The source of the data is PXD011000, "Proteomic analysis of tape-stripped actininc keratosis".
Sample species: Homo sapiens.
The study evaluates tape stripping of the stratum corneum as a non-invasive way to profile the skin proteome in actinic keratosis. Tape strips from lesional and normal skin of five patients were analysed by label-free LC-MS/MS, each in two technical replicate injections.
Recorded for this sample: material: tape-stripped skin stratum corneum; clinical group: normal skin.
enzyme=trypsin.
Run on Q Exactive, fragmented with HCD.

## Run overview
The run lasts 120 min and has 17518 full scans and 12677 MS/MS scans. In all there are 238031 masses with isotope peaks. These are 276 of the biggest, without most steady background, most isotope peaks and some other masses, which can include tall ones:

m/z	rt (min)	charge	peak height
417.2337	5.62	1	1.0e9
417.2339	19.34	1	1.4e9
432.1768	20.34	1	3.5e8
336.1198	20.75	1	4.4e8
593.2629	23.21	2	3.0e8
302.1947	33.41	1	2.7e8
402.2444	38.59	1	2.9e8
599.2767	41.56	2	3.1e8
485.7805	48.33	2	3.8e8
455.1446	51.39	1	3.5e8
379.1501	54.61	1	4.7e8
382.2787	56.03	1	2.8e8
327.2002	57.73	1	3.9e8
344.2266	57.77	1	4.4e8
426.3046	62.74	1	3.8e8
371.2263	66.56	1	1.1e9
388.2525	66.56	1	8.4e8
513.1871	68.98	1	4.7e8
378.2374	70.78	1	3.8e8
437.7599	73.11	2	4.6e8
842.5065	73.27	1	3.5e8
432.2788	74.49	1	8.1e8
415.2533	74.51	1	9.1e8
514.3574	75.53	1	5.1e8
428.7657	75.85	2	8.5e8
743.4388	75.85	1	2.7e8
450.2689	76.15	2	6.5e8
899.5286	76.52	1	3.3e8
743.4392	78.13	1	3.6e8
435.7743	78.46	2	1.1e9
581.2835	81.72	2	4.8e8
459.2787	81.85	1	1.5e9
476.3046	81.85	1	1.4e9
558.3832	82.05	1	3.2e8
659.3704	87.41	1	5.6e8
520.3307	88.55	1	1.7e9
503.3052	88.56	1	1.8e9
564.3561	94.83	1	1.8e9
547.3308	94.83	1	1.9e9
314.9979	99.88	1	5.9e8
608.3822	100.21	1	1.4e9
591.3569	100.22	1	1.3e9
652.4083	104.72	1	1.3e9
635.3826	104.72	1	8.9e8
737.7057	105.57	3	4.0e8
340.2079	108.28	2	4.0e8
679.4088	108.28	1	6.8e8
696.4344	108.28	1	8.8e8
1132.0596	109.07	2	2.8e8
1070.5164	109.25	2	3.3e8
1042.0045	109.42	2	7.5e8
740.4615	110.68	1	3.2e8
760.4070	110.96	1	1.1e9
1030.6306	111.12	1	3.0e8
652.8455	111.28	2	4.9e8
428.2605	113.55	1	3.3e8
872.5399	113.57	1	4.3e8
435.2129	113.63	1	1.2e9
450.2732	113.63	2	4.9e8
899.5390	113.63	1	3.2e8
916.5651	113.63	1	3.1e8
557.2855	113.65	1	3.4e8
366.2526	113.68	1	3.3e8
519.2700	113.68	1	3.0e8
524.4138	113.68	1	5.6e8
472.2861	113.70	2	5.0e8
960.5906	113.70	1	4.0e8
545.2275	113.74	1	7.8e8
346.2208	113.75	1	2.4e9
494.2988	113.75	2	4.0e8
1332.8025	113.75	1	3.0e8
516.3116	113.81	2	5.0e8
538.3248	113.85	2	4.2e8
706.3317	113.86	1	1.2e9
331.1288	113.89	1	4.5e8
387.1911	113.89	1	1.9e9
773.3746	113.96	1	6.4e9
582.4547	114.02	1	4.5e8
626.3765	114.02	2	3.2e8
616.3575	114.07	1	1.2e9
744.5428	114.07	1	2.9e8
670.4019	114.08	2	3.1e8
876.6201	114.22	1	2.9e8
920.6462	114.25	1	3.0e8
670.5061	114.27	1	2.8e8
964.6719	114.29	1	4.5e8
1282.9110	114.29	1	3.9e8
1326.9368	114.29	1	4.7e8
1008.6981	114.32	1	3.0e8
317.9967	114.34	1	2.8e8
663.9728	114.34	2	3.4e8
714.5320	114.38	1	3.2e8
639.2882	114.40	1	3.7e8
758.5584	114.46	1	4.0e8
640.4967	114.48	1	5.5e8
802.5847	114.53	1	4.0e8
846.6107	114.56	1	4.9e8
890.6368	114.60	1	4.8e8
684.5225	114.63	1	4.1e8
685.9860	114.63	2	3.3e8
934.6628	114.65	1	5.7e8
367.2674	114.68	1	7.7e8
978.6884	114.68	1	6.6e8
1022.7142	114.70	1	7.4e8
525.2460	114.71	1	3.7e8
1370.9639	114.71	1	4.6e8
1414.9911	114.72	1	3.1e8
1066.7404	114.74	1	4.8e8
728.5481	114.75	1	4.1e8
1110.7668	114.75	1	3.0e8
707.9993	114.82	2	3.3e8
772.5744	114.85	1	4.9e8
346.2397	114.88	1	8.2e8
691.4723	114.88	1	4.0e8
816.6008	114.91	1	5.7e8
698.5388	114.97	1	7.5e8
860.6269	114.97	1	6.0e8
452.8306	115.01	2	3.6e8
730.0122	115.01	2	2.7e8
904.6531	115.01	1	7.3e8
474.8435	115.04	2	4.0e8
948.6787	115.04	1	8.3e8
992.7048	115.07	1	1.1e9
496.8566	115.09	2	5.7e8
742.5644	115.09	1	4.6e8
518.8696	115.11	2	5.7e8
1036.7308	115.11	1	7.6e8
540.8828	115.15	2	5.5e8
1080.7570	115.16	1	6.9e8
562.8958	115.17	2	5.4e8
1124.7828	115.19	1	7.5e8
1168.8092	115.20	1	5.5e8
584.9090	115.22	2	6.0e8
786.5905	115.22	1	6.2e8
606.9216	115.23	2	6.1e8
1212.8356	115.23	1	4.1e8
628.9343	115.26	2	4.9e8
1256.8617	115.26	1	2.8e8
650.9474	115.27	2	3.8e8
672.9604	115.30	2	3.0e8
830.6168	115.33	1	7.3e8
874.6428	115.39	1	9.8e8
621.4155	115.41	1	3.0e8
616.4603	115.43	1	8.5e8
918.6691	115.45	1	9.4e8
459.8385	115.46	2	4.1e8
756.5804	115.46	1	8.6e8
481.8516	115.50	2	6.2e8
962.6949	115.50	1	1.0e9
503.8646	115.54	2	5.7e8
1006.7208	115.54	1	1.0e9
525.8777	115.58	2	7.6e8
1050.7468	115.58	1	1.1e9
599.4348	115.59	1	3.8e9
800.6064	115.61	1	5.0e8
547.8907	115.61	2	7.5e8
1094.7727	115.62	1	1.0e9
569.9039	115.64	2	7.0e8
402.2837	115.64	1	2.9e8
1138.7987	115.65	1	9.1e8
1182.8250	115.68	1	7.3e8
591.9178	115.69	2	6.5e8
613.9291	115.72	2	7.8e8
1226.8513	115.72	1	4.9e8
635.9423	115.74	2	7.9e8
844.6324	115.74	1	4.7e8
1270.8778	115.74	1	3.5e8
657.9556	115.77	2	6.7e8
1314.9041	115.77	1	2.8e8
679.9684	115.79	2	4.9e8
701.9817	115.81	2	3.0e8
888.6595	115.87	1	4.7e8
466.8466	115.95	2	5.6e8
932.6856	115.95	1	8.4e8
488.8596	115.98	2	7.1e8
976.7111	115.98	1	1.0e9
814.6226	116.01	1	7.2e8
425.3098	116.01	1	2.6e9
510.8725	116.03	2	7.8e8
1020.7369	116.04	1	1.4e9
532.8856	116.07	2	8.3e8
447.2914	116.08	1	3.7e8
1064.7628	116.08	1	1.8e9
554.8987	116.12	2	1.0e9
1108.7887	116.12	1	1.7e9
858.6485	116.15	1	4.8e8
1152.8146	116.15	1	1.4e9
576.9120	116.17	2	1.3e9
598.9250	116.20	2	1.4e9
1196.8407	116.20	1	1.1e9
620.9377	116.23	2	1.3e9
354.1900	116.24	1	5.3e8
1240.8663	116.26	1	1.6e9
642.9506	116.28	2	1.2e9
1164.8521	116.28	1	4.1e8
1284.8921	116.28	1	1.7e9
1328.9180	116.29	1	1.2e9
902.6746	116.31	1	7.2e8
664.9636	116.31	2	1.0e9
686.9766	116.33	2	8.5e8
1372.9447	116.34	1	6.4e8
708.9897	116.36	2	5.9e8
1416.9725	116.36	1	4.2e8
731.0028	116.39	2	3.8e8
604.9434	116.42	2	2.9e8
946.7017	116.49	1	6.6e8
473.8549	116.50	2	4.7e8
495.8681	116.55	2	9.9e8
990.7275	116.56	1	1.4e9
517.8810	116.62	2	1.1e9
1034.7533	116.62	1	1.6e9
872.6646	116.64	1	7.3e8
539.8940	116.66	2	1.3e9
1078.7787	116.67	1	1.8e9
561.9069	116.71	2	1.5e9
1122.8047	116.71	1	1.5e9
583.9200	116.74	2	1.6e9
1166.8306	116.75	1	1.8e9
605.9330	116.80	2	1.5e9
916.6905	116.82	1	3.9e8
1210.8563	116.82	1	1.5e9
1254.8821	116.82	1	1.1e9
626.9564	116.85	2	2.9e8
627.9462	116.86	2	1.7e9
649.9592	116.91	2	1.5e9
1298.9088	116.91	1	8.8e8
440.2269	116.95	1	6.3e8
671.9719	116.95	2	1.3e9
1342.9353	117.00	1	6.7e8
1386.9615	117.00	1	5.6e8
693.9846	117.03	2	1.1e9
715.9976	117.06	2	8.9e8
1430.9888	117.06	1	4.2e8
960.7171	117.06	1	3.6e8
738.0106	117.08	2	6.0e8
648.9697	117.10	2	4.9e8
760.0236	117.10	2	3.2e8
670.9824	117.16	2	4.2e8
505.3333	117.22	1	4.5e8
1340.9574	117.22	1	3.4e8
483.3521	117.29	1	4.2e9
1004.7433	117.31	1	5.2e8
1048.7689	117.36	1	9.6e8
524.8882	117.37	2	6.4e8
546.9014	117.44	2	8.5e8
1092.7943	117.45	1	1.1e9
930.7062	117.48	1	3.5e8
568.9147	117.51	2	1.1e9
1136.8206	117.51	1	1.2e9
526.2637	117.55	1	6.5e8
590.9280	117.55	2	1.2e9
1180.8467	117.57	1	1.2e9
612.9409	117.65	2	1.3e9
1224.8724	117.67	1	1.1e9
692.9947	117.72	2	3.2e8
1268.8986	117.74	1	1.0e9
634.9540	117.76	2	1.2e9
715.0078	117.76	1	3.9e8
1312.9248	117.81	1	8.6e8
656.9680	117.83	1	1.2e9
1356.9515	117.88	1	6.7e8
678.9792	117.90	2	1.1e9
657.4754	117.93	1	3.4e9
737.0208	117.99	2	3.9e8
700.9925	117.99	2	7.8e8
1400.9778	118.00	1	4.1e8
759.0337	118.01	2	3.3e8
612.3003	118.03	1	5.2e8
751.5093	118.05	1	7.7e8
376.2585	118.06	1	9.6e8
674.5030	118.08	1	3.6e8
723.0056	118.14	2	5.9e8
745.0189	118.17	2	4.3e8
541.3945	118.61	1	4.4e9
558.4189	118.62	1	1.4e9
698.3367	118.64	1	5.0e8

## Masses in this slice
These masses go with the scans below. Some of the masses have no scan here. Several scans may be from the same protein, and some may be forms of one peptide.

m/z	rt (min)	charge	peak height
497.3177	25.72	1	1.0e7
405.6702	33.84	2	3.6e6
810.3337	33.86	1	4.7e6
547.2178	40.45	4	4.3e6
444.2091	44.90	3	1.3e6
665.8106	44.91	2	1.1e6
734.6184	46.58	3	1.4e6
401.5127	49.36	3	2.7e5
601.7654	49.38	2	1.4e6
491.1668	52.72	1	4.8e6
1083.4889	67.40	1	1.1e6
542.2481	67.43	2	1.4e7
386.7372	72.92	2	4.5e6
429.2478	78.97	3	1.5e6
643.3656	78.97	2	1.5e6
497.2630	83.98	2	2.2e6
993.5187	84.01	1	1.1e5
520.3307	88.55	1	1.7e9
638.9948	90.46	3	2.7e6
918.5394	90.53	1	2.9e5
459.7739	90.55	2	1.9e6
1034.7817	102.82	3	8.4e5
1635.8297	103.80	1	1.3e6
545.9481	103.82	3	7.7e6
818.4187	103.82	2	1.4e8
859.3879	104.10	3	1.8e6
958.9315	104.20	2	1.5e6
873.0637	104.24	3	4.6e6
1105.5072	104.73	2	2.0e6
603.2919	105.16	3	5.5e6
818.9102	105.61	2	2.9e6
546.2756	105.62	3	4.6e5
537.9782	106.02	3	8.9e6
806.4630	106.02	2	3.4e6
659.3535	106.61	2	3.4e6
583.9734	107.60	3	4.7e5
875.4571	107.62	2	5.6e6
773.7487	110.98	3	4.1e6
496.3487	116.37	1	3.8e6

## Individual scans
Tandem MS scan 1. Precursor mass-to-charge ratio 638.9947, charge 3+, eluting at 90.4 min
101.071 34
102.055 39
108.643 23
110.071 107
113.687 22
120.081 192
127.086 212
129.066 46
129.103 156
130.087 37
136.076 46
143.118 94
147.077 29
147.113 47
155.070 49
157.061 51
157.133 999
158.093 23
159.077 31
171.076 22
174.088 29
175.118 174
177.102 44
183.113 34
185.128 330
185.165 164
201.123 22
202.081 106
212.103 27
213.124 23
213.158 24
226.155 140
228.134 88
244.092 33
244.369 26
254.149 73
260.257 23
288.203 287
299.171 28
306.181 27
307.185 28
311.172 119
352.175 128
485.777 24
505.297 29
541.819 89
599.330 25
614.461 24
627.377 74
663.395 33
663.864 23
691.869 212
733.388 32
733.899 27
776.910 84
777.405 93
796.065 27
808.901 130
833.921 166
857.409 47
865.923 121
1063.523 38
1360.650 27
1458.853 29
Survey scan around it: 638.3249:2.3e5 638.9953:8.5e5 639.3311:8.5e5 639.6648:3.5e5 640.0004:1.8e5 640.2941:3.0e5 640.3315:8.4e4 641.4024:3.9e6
Matches:
1) ALNSM[Oxidation]GQDLE[Carbamidomethyl]RPLELR, 70%
Fragment annotation:
101.071 → immonium Q
102.055 → immonium E
157.133 → a2+
158.093 → y1-NH3+
174.088 → int NS-CO
175.118 → y1+
185.128 → b2+
202.081 → int NS
228.134 → int LN
244.092 → int QD
288.203 → y2+
299.171 → b3+
541.819 → y8++
599.330 → y9++
627.377 → y5+
691.869 → y11++
808.901 → y13++
833.921 → y14-CH4SO++
857.409 → y14-NH3++
865.923 → y14++

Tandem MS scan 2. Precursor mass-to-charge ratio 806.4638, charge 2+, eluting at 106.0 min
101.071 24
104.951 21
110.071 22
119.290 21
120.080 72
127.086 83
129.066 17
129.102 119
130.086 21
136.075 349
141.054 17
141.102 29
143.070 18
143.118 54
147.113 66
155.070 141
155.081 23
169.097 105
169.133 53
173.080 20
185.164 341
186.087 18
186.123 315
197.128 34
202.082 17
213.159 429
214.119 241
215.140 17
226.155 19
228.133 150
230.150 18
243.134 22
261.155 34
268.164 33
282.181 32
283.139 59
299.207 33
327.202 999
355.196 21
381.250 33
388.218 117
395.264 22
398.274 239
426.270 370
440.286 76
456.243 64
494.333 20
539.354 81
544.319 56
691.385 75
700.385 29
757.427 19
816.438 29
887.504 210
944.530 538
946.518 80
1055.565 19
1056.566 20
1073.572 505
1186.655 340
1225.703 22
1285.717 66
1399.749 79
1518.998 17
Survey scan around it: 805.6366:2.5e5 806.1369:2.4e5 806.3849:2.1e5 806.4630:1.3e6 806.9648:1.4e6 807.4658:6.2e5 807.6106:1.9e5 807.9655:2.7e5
Matches:
1) VLNVIEGPVFRPGSK, 99%
Fragment annotation:
120.080 → immonium F
127.086 → int GP-CO
129.102 → y1-H2O+
130.086 → y1-NH3+
147.113 → y1+
155.081 → int GP
169.133 → int PV-CO
185.164 → a2+
186.123 → int NV-CO
197.128 → int PV
213.159 → b2+
214.119 → int NV
215.140 → int IE-CO
228.133 → int LN
243.134 → int IE
299.207 → a3+
327.202 → b3+
388.218 → y4+
398.274 → a4+
426.270 → b4+
440.286 → int LNVI
456.243 → int NVIE
539.354 → b5+
544.319 → y5+
691.385 → y6+
700.385 → y13++
887.504 → y8+
944.530 → y9+
1055.565 → y10-H2O+
1056.566 → y10-H2O+ 13C
1073.572 → y10+
1186.655 → y11+
1285.717 → y12+

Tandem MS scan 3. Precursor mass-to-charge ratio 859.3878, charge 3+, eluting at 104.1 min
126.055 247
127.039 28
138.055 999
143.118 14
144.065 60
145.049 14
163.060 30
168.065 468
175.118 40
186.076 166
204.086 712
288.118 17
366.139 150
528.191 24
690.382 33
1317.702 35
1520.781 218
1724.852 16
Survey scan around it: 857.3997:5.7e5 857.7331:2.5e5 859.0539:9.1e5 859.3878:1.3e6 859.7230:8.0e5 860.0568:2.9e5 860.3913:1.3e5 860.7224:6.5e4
Matches:
1) TGEIN[Glycan:HexNAc3Hex4]ITSIVDR with an M+1 precursor, 90%
Fragment annotation:
138.055 → ox HexNAc fragment
144.065 → ox HexNAc fragment
168.065 → ox HexNAc-2H2O
175.118 → y1+
186.076 → ox HexNAc-H2O
204.086 → ox HexNAc
288.118 → b3+
366.139 → ox HexHexNAc
528.191 → ox Hex2HexNAc
690.382 → y6+
1317.702 → Y0+
1520.781 → Y1+

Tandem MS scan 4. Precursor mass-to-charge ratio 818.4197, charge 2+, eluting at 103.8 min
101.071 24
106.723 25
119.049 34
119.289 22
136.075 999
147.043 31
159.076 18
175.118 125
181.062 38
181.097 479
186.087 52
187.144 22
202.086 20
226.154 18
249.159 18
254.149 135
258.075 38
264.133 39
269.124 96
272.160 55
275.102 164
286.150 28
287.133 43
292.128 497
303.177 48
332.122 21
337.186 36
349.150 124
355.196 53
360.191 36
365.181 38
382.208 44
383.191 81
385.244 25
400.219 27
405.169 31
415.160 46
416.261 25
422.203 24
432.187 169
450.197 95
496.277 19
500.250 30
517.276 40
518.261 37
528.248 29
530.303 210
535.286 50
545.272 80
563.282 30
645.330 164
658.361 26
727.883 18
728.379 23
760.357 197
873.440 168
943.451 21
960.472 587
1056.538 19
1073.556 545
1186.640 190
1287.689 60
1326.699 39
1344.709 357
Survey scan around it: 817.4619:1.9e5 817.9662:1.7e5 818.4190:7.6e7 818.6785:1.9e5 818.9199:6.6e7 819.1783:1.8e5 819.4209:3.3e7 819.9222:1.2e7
Matches:
1) YQGTILSIDDNLQR, 99%
Fragment annotation:
101.071 → immonium Q
136.075 → immonium Y
159.076 → int GT
175.118 → y1+
186.087 → int QG
254.149 → int GTI-H2O
264.133 → a2+
269.124 → int QGT-H2O
272.160 → int GTI
275.102 → b2-NH3+
286.150 → y2-NH3+
287.133 → int QGT
292.128 → b2+
303.177 → y2+
332.122 → b3-NH3+
349.150 → b3+
385.244 → int GTIL
400.219 → int QGTI
416.261 → y3+
422.203 → a4+
432.187 → b4-H2O+
450.197 → b4+
530.303 → y4+
535.286 → a5+
545.272 → b5-H2O+
563.282 → b5+
645.330 → y5+
727.883 → y13-H2O++
728.379 → y13-NH3++
760.357 → y6+
873.440 → y7+
943.451 → y8-NH3+
960.472 → y8+
1056.538 → y9-NH3+
1073.556 → y9+
1186.640 → y10+
1287.689 → y11+
1326.699 → y12-H2O+
1344.709 → y12+

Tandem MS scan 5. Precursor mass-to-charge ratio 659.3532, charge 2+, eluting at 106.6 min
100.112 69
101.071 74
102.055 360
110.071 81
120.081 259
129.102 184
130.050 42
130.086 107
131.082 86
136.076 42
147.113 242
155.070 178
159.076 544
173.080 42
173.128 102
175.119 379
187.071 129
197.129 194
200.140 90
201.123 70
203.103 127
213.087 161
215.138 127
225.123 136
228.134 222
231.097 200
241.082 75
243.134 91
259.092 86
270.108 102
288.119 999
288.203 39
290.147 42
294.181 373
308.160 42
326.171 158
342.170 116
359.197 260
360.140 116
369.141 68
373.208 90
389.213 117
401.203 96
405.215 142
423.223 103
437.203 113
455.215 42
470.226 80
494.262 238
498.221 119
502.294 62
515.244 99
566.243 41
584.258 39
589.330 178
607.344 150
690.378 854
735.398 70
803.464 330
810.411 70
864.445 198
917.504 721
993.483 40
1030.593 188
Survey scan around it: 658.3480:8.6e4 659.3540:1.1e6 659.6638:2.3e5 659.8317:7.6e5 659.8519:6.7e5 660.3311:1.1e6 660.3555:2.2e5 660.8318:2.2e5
Matches:
1) TGEINITSIVDR, 99%
Fragment annotation:
102.055 → immonium E
131.082 → a2+
159.076 → b2+
173.128 → int SI-CO
175.119 → y1+
187.071 → int GE
197.129 → int IT-H2O
200.140 → int IN-CO
201.123 → int SI
215.138 → int IT
225.123 → int EI-H2O
228.134 → int IN
243.134 → int EI
270.108 → b3-H2O+
288.119 → b3+
290.147 → y2+
373.208 → a4+
389.213 → y3+
401.203 → b4+
498.221 → b5-NH3+
502.294 → y4+
515.244 → b5+
589.330 → y5+
690.378 → y6+
803.464 → y7+
917.504 → y8+
1030.593 → y9+

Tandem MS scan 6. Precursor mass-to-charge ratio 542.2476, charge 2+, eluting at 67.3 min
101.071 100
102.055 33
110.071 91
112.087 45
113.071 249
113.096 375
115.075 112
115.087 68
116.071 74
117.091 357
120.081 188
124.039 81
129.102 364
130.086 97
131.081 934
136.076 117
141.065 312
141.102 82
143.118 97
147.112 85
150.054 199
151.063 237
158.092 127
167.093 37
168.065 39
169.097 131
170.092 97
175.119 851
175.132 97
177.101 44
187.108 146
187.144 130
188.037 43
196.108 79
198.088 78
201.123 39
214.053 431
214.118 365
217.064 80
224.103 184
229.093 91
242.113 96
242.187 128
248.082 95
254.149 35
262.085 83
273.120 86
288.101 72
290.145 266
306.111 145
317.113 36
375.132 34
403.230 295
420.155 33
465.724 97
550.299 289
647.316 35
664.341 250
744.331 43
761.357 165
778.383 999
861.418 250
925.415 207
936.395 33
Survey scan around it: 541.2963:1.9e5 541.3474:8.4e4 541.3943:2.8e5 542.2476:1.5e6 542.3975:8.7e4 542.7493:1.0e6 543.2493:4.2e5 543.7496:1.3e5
Matches:
1) [Carbamidomethyl]-TM[Oxidation]NNFLDR, 85%
Fragment annotation:
112.087 → immonium R-NH3
120.081 → immonium F
131.081 → a1+
158.092 → y1-NH3+
175.119 → y1+
229.093 → int NN
242.113 → b2-CH4SO+
262.085 → int M[Oxidation]N
273.120 → y2-NH3+
288.101 → b2-H2O+
290.145 → y2+
306.111 → b2+
403.230 → y3+
420.155 → b3+
550.299 → y4+
647.316 → y5-NH3+
664.341 → y5+
761.357 → y6-NH3+
778.383 → y6+
861.418 → y7-CH4SO+
925.415 → y7+

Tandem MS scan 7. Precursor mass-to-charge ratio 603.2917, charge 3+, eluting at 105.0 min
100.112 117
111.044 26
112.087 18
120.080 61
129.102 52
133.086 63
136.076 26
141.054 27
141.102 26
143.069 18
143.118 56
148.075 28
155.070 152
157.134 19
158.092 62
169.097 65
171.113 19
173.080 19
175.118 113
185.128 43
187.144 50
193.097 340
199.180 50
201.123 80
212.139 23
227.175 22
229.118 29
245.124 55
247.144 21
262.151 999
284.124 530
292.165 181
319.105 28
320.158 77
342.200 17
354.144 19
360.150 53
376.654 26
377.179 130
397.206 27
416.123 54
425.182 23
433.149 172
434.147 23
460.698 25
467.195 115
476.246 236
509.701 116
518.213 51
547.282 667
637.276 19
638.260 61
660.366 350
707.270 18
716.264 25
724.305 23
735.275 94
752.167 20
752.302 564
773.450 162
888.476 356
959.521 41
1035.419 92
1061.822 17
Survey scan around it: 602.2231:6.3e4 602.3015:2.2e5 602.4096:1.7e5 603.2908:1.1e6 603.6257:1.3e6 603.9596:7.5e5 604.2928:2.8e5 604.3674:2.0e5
Matches:
1) [Carbamidomethyl]-YVM[Oxidation]GNNPADLLAVDSR, 70%
Fragment annotation:
112.087 → immonium R-NH3
136.076 → immonium Y
141.102 → int PA-CO
143.118 → int AV-CO
157.134 → int LA-CO
158.092 → y1-NH3+
169.097 → int PA
171.113 → int AV
175.118 → y1+
185.128 → int LA
193.097 → a1+
199.180 → int LL-CO
201.123 → int DL-CO
227.175 → int LL
229.118 → int DL
245.124 → y2-NH3+
262.151 → y2+
284.124 → int PAD
292.165 → a2+
319.105 → int M[Oxidation]GN
320.158 → b2+
342.200 → int DLL
360.150 → y3-NH3+
377.179 → y3+
397.206 → int PADL
433.149 → int M[Oxidation]GNN
467.195 → b3+
476.246 → y4+
547.282 → y5+
638.260 → b5+
660.366 → y6+
724.305 → a6+
735.275 → b6-NH3+
752.302 → b6+
773.450 → y7+
888.476 → y8+
959.521 → y9+
1035.419 → b9+

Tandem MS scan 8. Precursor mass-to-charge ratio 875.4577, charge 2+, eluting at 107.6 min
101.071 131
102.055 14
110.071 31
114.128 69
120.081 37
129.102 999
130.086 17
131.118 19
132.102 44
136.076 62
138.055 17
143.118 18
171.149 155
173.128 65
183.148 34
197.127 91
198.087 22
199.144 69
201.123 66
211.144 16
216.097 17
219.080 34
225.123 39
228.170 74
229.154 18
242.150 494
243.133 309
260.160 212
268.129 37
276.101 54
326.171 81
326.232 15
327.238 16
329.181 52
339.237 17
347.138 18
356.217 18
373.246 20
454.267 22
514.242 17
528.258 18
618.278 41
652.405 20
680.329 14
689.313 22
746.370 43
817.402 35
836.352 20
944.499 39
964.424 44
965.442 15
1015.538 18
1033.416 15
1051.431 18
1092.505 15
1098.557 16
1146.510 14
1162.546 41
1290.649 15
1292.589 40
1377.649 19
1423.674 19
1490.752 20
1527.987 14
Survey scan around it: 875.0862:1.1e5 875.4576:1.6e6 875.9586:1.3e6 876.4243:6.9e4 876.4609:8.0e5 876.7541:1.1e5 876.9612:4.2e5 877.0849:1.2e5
Matches:
1) VVKPLDYEAM[Oxidation]QSLQL, 99%
Fragment annotation:
101.071 → immonium Q
102.055 → immonium E
132.102 → y1+
136.076 → immonium Y
171.149 → a2+
199.144 → b2+
242.150 → y2-H2O+
243.133 → y2-NH3+
260.160 → y2+
326.171 → int PLD
327.238 → b3+
329.181 → int QSL
339.237 → int KPL
347.138 → int AM[Oxidation]Q
356.217 → y3-NH3+
373.246 → y3+
454.267 → int KPLD
618.278 → int PLDYE
652.405 → b6+
680.329 → b12-H2O++
689.313 → int PLDYEA
817.402 → y14-NH3++
944.499 → b8+
1015.538 → b9+
1290.649 → b11+
1377.649 → b12+
1423.674 → y12+
1490.752 → b13+

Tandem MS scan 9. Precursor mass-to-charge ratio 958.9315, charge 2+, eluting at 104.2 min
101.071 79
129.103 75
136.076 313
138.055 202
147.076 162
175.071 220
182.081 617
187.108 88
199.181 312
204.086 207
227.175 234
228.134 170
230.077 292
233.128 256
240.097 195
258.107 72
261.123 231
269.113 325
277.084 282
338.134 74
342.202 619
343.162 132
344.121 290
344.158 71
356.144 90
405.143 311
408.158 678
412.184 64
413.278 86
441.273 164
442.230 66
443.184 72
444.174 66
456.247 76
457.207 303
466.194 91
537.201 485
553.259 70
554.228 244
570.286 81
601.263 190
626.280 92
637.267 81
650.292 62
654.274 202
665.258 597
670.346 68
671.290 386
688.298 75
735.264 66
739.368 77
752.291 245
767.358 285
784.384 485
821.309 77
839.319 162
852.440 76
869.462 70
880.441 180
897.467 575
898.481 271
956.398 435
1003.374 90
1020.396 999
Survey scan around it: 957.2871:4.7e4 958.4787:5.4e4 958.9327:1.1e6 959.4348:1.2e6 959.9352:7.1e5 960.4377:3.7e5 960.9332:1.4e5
Matches:
1) ILDVNDNIPYM[Oxidation]EQSSY, 98%
Fragment annotation:
101.071 → immonium Q
136.076 → immonium Y
182.081 → y1+
199.181 → a2+
227.175 → b2+
269.113 → y2+
338.134 → y3-H2O+
342.202 → b3+
343.162 → int DNI
344.121 → int NDN
356.144 → y3+
405.143 → int M[Oxidation]EQ
408.158 → int PYM[Oxidation]
413.278 → a4+
441.273 → b4+
442.230 → int LDVN
444.174 → int DVND
457.207 → int NDNI
466.194 → y4-H2O+
537.201 → int PYM[Oxidation]E
665.258 → int PYM[Oxidation]EQ
670.346 → b6+
752.291 → int PYM[Oxidation]EQS
767.358 → b7-NH3+
784.384 → b7+
880.441 → b8-NH3+
897.467 → b8+
956.398 → y8-CH4SO+
1003.374 → y8-NH3+
1020.396 → y8+

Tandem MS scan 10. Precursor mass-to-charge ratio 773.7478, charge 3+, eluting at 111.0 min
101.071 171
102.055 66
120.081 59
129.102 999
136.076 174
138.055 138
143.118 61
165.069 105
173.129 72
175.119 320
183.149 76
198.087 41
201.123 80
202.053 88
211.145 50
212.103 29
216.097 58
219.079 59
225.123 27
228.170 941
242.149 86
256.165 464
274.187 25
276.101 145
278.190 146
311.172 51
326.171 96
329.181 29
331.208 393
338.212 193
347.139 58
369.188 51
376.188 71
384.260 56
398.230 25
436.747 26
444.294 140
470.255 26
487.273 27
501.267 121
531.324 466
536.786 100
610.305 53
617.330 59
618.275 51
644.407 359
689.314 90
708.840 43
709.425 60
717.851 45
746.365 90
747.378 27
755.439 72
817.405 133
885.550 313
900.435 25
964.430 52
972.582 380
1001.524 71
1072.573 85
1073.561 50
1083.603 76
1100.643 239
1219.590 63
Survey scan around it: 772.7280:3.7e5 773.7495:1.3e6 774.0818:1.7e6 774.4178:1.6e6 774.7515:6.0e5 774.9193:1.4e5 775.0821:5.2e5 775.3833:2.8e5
Matches:
1) [Carbamidomethyl]-VVKPLDYEAM[Oxidation]QSLQLSIGVR, 55%
Fragment annotation:
101.071 → immonium Q
102.055 → immonium E
129.102 → a1+
136.076 → immonium Y
173.129 → int SL-CO
175.119 → y1+
183.149 → int PL-CO
198.087 → int QS-H2O
201.123 → int SL
211.145 → int PL
216.097 → int QS
219.079 → int AM[Oxidation]
228.170 → a2+
242.149 → int LQ
256.165 → b2+
274.187 → y2+
276.101 → int M[Oxidation]Q
311.172 → int QSL-H2O
326.171 → int PLD
329.181 → int QSL
331.208 → y3+
347.139 → int AM[Oxidation]Q
384.260 → b3+
436.747 → b7++
444.294 → y4+
501.267 → b8++
531.324 → y5+
536.786 → b9++
610.305 → b10++
618.275 → int PLDYE
644.407 → y6+
689.314 → int PLDYEA
708.840 → b12-H2O++
709.425 → b6+
717.851 → b12++
755.439 → y7-NH3+
885.550 → y8+
972.582 → y9+
1001.524 → b8+
1072.573 → b9+
1073.561 → y19-NH3++
1100.643 → y10+

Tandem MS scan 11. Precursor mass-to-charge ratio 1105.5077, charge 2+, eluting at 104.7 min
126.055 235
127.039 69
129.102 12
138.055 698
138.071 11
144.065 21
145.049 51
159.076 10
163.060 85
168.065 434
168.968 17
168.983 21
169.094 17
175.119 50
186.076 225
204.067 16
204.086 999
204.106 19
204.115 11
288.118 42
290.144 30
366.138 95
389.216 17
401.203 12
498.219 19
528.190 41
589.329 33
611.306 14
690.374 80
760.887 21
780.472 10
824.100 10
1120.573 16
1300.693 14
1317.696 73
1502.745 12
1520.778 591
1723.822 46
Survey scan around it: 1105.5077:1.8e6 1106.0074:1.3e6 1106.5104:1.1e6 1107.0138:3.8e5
Matches:
1) TGEIN[Glycan:HexNAc2Hex3]ITSIVDR, 90%
Fragment annotation:
138.055 → ox HexNAc fragment
144.065 → ox HexNAc fragment
159.076 → b2+
168.065 → ox HexNAc-2H2O
175.119 → y1+
186.076 → ox HexNAc-H2O
204.086 → ox HexNAc
288.118 → b3+
290.144 → y2+
366.138 → ox HexHexNAc
389.216 → y3+
401.203 → b4+
498.219 → b5-NH3+
528.190 → ox Hex2HexNAc
589.329 → y5+
611.306 → b6-NH3+
690.374 → y6+
760.887 → Y1++
1317.696 → Y0+
1520.778 → Y1+

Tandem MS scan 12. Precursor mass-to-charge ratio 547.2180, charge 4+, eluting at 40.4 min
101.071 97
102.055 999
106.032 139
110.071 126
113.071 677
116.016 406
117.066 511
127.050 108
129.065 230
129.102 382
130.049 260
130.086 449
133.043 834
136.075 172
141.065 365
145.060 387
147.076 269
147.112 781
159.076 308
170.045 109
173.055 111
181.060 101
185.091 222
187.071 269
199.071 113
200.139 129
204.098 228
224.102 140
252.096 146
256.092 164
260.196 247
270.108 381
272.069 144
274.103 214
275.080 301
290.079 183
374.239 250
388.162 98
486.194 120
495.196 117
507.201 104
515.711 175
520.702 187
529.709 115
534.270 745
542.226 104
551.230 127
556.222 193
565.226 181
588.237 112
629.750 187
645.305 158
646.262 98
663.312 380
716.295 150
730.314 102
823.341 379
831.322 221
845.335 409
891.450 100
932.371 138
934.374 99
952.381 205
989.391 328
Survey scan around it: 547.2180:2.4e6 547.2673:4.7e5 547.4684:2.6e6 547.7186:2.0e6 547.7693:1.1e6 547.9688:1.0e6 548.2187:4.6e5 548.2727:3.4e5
Matches: none found

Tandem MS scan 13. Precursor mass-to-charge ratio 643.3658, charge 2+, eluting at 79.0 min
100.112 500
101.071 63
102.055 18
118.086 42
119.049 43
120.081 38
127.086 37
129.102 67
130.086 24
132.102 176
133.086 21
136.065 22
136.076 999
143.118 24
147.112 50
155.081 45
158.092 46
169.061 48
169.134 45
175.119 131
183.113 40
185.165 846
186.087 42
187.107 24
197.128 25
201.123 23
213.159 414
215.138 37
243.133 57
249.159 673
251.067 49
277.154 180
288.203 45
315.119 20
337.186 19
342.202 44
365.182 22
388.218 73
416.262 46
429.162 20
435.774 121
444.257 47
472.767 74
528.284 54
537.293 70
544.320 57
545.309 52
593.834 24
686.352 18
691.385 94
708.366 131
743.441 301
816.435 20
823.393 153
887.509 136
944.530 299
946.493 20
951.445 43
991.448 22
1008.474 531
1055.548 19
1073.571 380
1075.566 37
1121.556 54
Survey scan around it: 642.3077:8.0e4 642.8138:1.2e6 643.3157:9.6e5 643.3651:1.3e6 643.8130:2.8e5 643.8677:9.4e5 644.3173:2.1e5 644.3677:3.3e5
Against scan 2, the neutral mass is about 326.20 Da lighter. Recurring here: scan 2's b2+, y1+, y4+, y5+, y6+, y8+, y9+ and y10+. Moved by the same mass, divided by the ion's charge: that scan's y13++ to 537.293 (y10++ here).
Matches:
1) VIEGPVFRPGSK, 99%
Fragment annotation:
102.055 → immonium E
120.081 → immonium F
129.102 → y1-H2O+
130.086 → y1-NH3+
147.112 → y1+
185.165 → a2+
213.159 → b2+
342.202 → b3+
388.218 → y4+
444.257 → y8++
472.767 → y9++
528.284 → y10-H2O++
537.293 → y10++
544.320 → y5+
593.834 → y11++
691.385 → y6+
887.509 → y8+
944.530 → y9+
1073.571 → y10+

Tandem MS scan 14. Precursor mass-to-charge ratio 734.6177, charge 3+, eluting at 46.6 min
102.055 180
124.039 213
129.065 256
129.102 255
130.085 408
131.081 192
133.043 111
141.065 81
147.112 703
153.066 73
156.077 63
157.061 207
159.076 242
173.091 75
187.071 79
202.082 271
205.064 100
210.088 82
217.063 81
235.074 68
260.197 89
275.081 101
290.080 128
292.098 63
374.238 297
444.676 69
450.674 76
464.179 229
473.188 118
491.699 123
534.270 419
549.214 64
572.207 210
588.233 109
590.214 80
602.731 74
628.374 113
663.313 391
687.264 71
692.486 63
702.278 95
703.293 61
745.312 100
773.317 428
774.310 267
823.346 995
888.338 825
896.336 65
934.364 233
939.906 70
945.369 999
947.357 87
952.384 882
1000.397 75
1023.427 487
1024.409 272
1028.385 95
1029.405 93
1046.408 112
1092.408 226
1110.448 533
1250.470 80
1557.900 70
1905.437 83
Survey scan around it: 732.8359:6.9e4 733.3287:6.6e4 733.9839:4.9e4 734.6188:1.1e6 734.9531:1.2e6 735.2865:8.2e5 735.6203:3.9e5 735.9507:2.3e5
Matches:
1) [Carbamidomethyl]-GSDRDGGADGM[Oxidation]SAEC[Carbamidomethyl]EC[Carbamidomethyl]NIK, 65%
Fragment annotation:
102.055 → immonium E
129.065 → int GA
129.102 → y1-H2O+
130.085 → y1-NH3+
131.081 → int SA-CO
133.043 → immonium C(cam)
141.065 → int SA-H2O
147.112 → y1+
159.076 → int SA
187.071 → int AD
202.082 → b2+
205.064 → int GM[Oxidation]
217.063 → int M[Oxidation]S-H2O
235.074 → int M[Oxidation]S
260.197 → y2+
275.081 → int C[Carbamidomethyl]N
290.080 → int EC[Carbamidomethyl]
292.098 → int GM[Oxidation]S
374.238 → y3+
444.676 → b9++
464.179 → b10-H2O++
473.188 → b10++
534.270 → y4+
588.233 → b5+
590.214 → b12++
663.313 → y5+
702.278 → b7+
773.317 → b8+
823.346 → y6+
888.338 → b9+
934.364 → y7-H2O+
945.369 → b10+
952.384 → y7+
1023.427 → y8+
1028.385 → b19++
1092.408 → b11+
1110.448 → y9+
1250.470 → b13+

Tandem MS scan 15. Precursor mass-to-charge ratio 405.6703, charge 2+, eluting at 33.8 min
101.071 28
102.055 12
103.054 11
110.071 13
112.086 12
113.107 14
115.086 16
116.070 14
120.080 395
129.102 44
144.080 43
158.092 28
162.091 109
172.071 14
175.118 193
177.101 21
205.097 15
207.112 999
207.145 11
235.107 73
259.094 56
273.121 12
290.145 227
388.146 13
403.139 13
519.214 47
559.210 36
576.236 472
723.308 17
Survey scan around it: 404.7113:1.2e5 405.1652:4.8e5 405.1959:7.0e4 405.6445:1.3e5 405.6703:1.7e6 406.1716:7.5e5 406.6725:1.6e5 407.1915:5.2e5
Matches:
1) SFGNDDR, 99%
Fragment annotation:
112.086 → immonium R-NH3
120.080 → immonium F
158.092 → y1-NH3+
172.071 → int GN
175.118 → y1+
177.101 → int FG-CO
205.097 → int FG
207.112 → a2+
235.107 → b2+
273.121 → y2-NH3+
290.145 → y2+
388.146 → y3-NH3+
519.214 → y4+
559.210 → y5-NH3+
576.236 → y5+
723.308 → y6+

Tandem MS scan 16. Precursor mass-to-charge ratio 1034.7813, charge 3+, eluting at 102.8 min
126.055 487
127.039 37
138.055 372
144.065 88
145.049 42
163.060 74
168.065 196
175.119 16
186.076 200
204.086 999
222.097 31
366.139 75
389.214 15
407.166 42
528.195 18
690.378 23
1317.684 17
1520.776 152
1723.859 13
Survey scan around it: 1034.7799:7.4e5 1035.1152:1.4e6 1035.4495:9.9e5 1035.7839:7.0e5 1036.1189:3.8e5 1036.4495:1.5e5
Matches:
1) TGEIN[Glycan:HexNAc4Hex6]ITSIVDR, 90%
Fragment annotation:
138.055 → ox HexNAc fragment
144.065 → ox HexNAc fragment
168.065 → ox HexNAc-2H2O
175.119 → y1+
186.076 → ox HexNAc-H2O
204.086 → ox HexNAc
366.139 → ox HexHexNAc
389.214 → y3+
528.195 → ox Hex2HexNAc
690.378 → y6+
1317.684 → Y0+
1520.776 → Y1+
1723.859 → Y2+

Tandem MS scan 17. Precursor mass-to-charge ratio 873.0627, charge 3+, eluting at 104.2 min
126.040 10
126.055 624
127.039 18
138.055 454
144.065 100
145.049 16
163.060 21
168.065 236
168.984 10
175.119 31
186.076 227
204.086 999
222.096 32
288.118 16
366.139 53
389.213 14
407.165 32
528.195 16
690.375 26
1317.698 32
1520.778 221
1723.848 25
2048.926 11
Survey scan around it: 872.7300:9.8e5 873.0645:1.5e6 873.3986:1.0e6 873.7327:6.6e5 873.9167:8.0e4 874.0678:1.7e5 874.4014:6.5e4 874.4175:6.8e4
Matches:
1) TGEIN[Glycan:HexNAc4Hex3]ITSIVDR with an M+1 precursor, 90%
Fragment annotation:
138.055 → ox HexNAc fragment
144.065 → ox HexNAc fragment
168.065 → ox HexNAc-2H2O
175.119 → y1+
186.076 → ox HexNAc-H2O
204.086 → ox HexNAc
288.118 → b3+
366.139 → ox HexHexNAc
389.213 → y3+
528.195 → ox Hex2HexNAc
690.375 → y6+
1317.698 → Y0+
1520.778 → Y1+
1723.848 → Y2+

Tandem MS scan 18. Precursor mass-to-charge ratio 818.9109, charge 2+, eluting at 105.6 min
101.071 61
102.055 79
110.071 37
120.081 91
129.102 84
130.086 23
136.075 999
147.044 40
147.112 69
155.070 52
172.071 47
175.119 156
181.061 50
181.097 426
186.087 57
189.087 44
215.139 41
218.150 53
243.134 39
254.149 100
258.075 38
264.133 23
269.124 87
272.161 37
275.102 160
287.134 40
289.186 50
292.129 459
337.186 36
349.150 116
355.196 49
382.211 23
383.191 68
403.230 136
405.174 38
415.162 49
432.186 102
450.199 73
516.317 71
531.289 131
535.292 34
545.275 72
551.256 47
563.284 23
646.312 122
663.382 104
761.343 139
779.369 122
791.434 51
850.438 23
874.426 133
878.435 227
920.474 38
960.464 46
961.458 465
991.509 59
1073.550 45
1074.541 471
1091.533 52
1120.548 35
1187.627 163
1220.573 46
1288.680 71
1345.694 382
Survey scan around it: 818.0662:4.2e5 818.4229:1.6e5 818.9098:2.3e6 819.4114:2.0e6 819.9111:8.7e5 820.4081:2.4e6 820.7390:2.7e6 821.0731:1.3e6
Against scan 4, this peptide measures about 0.98 Da heavier. The peaks in common include that scan's b2+, b3+, b4+, b5+ and y1+. Moved by the same mass: scan 4's y4+ to 531.289, y5+ to 646.312, y6+ to 761.343, y7+ to 874.426, y8+ to 961.458.
Matches:
1) YQGTILSIDDNLQ[Deamidated]R, 85%
2) YQGTILSIDDN[Deamidated]LQR, 10%
The fragments leave the site open.
Fragment annotation (best match):
101.071 → immonium Q
136.075 → immonium Y
175.119 → y1+
186.087 → int QG
215.139 → int TI
243.134 → int LQ[Deamidated]
254.149 → int GTI-H2O
264.133 → a2+
272.161 → int GTI
275.102 → b2-NH3+
287.134 → y2-NH3+
292.129 → b2+
349.150 → b3+
432.186 → b4-H2O+
450.199 → b4+
531.289 → y4+
545.275 → b5-H2O+
563.284 → b5+
646.312 → y5+
761.343 → y6+
874.426 → y7+
961.458 → y8+
991.509 → b9+
1074.541 → y9+
1187.627 → y10+
1220.573 → b11+
1288.680 → y11+
1345.694 → y12+

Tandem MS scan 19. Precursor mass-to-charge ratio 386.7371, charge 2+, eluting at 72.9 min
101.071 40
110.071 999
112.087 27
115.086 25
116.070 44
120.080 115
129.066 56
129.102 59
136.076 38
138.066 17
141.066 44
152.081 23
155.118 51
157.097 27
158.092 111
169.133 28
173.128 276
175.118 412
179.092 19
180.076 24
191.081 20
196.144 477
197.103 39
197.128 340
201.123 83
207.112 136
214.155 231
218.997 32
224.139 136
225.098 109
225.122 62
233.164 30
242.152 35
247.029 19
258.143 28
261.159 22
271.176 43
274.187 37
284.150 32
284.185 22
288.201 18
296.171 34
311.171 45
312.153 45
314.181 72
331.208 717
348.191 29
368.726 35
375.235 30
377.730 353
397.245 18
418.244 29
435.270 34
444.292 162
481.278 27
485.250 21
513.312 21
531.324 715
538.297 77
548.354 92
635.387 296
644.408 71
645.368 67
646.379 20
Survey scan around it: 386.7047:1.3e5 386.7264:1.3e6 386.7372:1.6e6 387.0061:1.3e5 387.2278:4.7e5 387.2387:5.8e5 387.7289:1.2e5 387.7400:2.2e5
Matches:
1) QLSIGVR, 99%
Fragment annotation:
101.071 → a1+
112.087 → immonium R-NH3
129.102 → int GV-CO
157.097 → int GV
158.092 → y1-NH3+
173.128 → int LS-CO
175.118 → y1+
201.123 → int LS
214.155 → a2+
224.139 → b2-H2O+
225.122 → b2-NH3+
242.152 → b2+
258.143 → int SIG
274.187 → y2+
311.171 → b3-H2O+
312.153 → b3-NH3+
314.181 → y3-NH3+
331.208 → y3+
377.730 → precursor-H2O++
444.292 → y4+
481.278 → b5-H2O+
513.312 → y5-H2O+
531.324 → y5+
644.408 → y6+

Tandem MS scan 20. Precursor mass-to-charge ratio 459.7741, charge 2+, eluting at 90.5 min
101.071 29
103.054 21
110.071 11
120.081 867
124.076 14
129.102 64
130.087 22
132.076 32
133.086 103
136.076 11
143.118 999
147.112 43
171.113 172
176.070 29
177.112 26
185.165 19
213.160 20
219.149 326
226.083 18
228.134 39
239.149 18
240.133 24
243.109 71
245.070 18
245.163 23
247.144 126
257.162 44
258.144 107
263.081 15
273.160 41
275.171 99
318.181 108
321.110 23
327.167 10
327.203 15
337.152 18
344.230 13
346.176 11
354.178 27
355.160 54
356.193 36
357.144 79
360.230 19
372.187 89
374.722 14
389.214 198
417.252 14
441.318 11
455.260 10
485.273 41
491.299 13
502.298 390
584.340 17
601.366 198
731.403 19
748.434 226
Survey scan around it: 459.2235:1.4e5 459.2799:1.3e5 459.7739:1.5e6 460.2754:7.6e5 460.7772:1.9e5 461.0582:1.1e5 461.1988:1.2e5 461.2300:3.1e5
Matches:
1) GIFVINQK, 99%
Fragment annotation:
101.071 → immonium Q
120.081 → immonium F
129.102 → y1-H2O+
130.087 → y1-NH3+
143.118 → a2+
147.112 → y1+
171.113 → b2+
185.165 → int VI-CO
213.160 → int VI
219.149 → int FV-CO
228.134 → int IN
243.109 → int NQ
247.144 → int FV
257.162 → y2-H2O+
258.144 → y2-NH3+
275.171 → y2+
318.181 → b3+
327.203 → int VIN
356.193 → int INQ
360.230 → int IFV
372.187 → y3-NH3+
374.722 → y6++
389.214 → y3+
417.252 → b4+
455.260 → int VINQ
485.273 → y4-NH3+
502.298 → y4+
584.340 → y5-NH3+
601.366 → y5+
731.403 → y6-NH3+
748.434 → y6+

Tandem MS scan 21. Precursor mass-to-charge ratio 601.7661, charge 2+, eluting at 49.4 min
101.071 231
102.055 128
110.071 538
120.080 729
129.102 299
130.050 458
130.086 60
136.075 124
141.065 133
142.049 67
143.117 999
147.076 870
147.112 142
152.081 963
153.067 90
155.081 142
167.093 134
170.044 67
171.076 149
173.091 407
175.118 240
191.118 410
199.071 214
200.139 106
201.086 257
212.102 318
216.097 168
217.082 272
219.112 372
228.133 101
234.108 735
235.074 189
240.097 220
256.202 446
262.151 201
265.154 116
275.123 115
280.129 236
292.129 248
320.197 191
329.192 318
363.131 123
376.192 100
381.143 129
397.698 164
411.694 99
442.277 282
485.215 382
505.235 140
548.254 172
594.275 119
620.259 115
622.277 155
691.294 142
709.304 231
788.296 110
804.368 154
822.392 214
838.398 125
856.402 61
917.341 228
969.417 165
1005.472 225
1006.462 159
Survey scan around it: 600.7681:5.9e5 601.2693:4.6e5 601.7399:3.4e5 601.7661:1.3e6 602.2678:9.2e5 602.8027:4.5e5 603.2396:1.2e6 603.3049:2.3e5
Matches:
1) AEFHHSIM[Oxidation]SQ, 99%
Fragment annotation:
101.071 → immonium Q
102.055 → immonium E
110.071 → immonium H
120.080 → immonium F
130.050 → y1-NH3+
147.076 → y1+
173.091 → a2+
201.086 → b2+
216.097 → y2-H2O+
217.082 → y2-NH3+
234.108 → y2+
363.131 → y3-H2O+
381.143 → y3+
411.694 → b7++
485.215 → b4+
594.275 → a5+
622.277 → b5+
691.294 → b6-H2O+
709.304 → b6+
804.368 → b7-H2O+
822.392 → b7+
969.417 → b8+

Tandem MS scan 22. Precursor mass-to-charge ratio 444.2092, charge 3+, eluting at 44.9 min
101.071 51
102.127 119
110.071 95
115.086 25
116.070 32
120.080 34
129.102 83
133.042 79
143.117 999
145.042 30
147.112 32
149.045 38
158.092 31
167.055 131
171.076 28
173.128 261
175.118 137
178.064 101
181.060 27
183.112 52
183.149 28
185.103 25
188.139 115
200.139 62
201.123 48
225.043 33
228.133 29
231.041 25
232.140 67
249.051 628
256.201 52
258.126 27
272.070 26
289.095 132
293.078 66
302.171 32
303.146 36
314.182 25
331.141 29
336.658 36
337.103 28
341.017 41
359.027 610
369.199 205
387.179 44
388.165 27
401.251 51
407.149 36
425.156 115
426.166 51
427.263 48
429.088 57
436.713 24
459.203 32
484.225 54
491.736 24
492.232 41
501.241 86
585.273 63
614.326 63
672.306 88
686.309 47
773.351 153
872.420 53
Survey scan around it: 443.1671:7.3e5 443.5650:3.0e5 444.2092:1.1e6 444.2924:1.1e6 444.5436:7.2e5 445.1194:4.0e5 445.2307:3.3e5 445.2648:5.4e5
Matches:
1) [Carbamidomethyl]-LC[Carbamidomethyl]QVTSTDHGR, 85%
Fragment annotation:
101.071 → immonium Q
110.071 → immonium H
133.042 → immonium C(cam)
143.117 → a1+
158.092 → y1-NH3+
175.118 → y1+
185.103 → y3++
232.140 → y2+
303.146 → a2+
331.141 → b2+
336.658 → y6++
369.199 → y3+
387.179 → y7++
388.165 → int C[Carbamidomethyl]QV
436.713 → y8++
459.203 → b3+
484.225 → y4+
491.736 → y9-H2O++
492.232 → y9-NH3++
585.273 → y5+
672.306 → y6+
773.351 → y7+
872.420 → y8+

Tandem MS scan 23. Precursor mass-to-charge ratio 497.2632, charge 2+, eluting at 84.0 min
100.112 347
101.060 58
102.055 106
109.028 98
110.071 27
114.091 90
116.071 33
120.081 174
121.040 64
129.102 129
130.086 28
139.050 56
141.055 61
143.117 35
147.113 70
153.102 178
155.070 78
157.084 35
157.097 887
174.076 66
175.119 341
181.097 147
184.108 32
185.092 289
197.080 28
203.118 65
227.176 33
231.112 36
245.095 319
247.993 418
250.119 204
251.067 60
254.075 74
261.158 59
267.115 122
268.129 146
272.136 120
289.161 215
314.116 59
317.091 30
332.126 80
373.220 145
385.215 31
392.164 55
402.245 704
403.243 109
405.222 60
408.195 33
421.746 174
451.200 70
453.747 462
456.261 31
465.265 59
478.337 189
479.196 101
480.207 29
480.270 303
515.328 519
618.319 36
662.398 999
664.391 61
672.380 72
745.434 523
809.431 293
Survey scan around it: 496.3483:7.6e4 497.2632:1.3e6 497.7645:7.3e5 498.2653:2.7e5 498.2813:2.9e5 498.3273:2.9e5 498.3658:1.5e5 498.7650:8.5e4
Matches:
1) SPM[Oxidation]FIINR, 99%
Fragment annotation:
120.081 → immonium F
157.097 → a2+
175.119 → y1+
185.092 → b2+
227.176 → int II
245.095 → int PM[Oxidation]
261.158 → int FI
268.129 → b3-CH4SO+
272.136 → y2-NH3+
289.161 → y2+
314.116 → b3-H2O+
332.126 → b3+
373.220 → y6-CH4SO++
385.215 → y3-NH3+
392.164 → int PM[Oxidation]F
402.245 → y3+
405.222 → y6++
408.195 → int M[Oxidation]FI
421.746 → y7-CH4SO++
451.200 → a4+
453.747 → y7++
465.265 → precursor-CH4SO++
479.196 → b4+
515.328 → y4+
662.398 → y5+
745.434 → y6-CH4SO+
809.431 → y6+

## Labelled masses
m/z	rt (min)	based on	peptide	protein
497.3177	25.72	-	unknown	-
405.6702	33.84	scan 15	SFGNDDR	DSG1
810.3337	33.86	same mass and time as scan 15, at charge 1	SFGNDDR	DSG1
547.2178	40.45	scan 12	unknown	-
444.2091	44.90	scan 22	[Carbamidomethyl]-LC[Carbamidomethyl]QVTSTDHGR	NEU2
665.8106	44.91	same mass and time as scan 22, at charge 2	[Carbamidomethyl]-LC[Carbamidomethyl]QVTSTDHGR	NEU2
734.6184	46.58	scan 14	[Carbamidomethyl]-GSDRDGGADGM[Oxidation]SAEC[Carbamidomethyl]EC[Carbamidomethyl]NIK (uncertain)	DSG1, if the peptide is right
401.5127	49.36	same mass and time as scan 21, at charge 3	AEFHHSIM[Oxidation]SQ	DSG1
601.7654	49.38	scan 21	AEFHHSIM[Oxidation]SQ	DSG1
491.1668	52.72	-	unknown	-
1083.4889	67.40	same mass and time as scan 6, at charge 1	[Carbamidomethyl]-TM[Oxidation]NNFLDR	DSG1
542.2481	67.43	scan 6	[Carbamidomethyl]-TM[Oxidation]NNFLDR	DSG1
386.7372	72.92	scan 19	QLSIGVR	DSG1
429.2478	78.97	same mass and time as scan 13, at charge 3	VIEGPVFRPGSK	DSG1
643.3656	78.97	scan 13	VIEGPVFRPGSK	DSG1
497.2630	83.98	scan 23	SPM[Oxidation]FIINR	DSG1
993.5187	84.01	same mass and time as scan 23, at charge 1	SPM[Oxidation]FIINR	DSG1
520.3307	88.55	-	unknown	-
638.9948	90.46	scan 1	ALNSM[Oxidation]GQDLE[Carbamidomethyl]RPLELR (uncertain)	DSG1, if the peptide is right
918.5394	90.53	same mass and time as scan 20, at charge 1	GIFVINQK	DSG1
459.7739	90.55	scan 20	GIFVINQK	DSG1
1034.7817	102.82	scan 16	TGEIN[Glycan:HexNAc4Hex6]ITSIVDR	DSG1
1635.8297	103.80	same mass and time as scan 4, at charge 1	YQGTILSIDDNLQR	DSG1
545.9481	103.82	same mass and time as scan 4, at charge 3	YQGTILSIDDNLQR	DSG1
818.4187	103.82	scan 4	YQGTILSIDDNLQR	DSG1
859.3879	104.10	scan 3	TGEIN[Glycan:HexNAc3Hex4]ITSIVDR with an M+1 precursor	DSG1
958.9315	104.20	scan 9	ILDVNDNIPYM[Oxidation]EQSSY	DSG1
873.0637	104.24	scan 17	TGEIN[Glycan:HexNAc4Hex3]ITSIVDR with an M+1 precursor	DSG1
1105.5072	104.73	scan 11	TGEIN[Glycan:HexNAc2Hex3]ITSIVDR	DSG1
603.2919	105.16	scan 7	[Carbamidomethyl]-YVM[Oxidation]GNNPADLLAVDSR (uncertain)	DSG1, if the peptide is right
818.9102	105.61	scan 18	YQGTILSIDDNLQ[Deamidated]R (site uncertain)	DSG1
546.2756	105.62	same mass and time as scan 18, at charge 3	YQGTILSIDDNLQ[Deamidated]R (site uncertain)	DSG1
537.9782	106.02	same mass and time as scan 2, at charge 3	VLNVIEGPVFRPGSK	DSG1
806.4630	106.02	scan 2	VLNVIEGPVFRPGSK	DSG1
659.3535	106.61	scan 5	TGEINITSIVDR	DSG1
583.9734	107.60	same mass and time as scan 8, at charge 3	VVKPLDYEAM[Oxidation]QSLQL	DSG1
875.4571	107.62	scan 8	VVKPLDYEAM[Oxidation]QSLQL	DSG1
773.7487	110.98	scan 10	[Carbamidomethyl]-VVKPLDYEAM[Oxidation]QSLQLSIGVR (uncertain)	DSG1, if the peptide is right
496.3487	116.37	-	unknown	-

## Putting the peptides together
- Scans 2, 3, 4, 5, 6, 8, 9, 11, 13, 15, 16, 17, 18, 19, 20, 21 and 23: 12 peptides of Desmoglein-1 (DSG1, Q02413). These scans cover residues 98-117, 206-213, 220-227, 259-274, 333-352, 355-364, 376-390, 460-473 and 485-491 of its 1049 residues. Scans 1, 7, 10 and 14 may belong here too.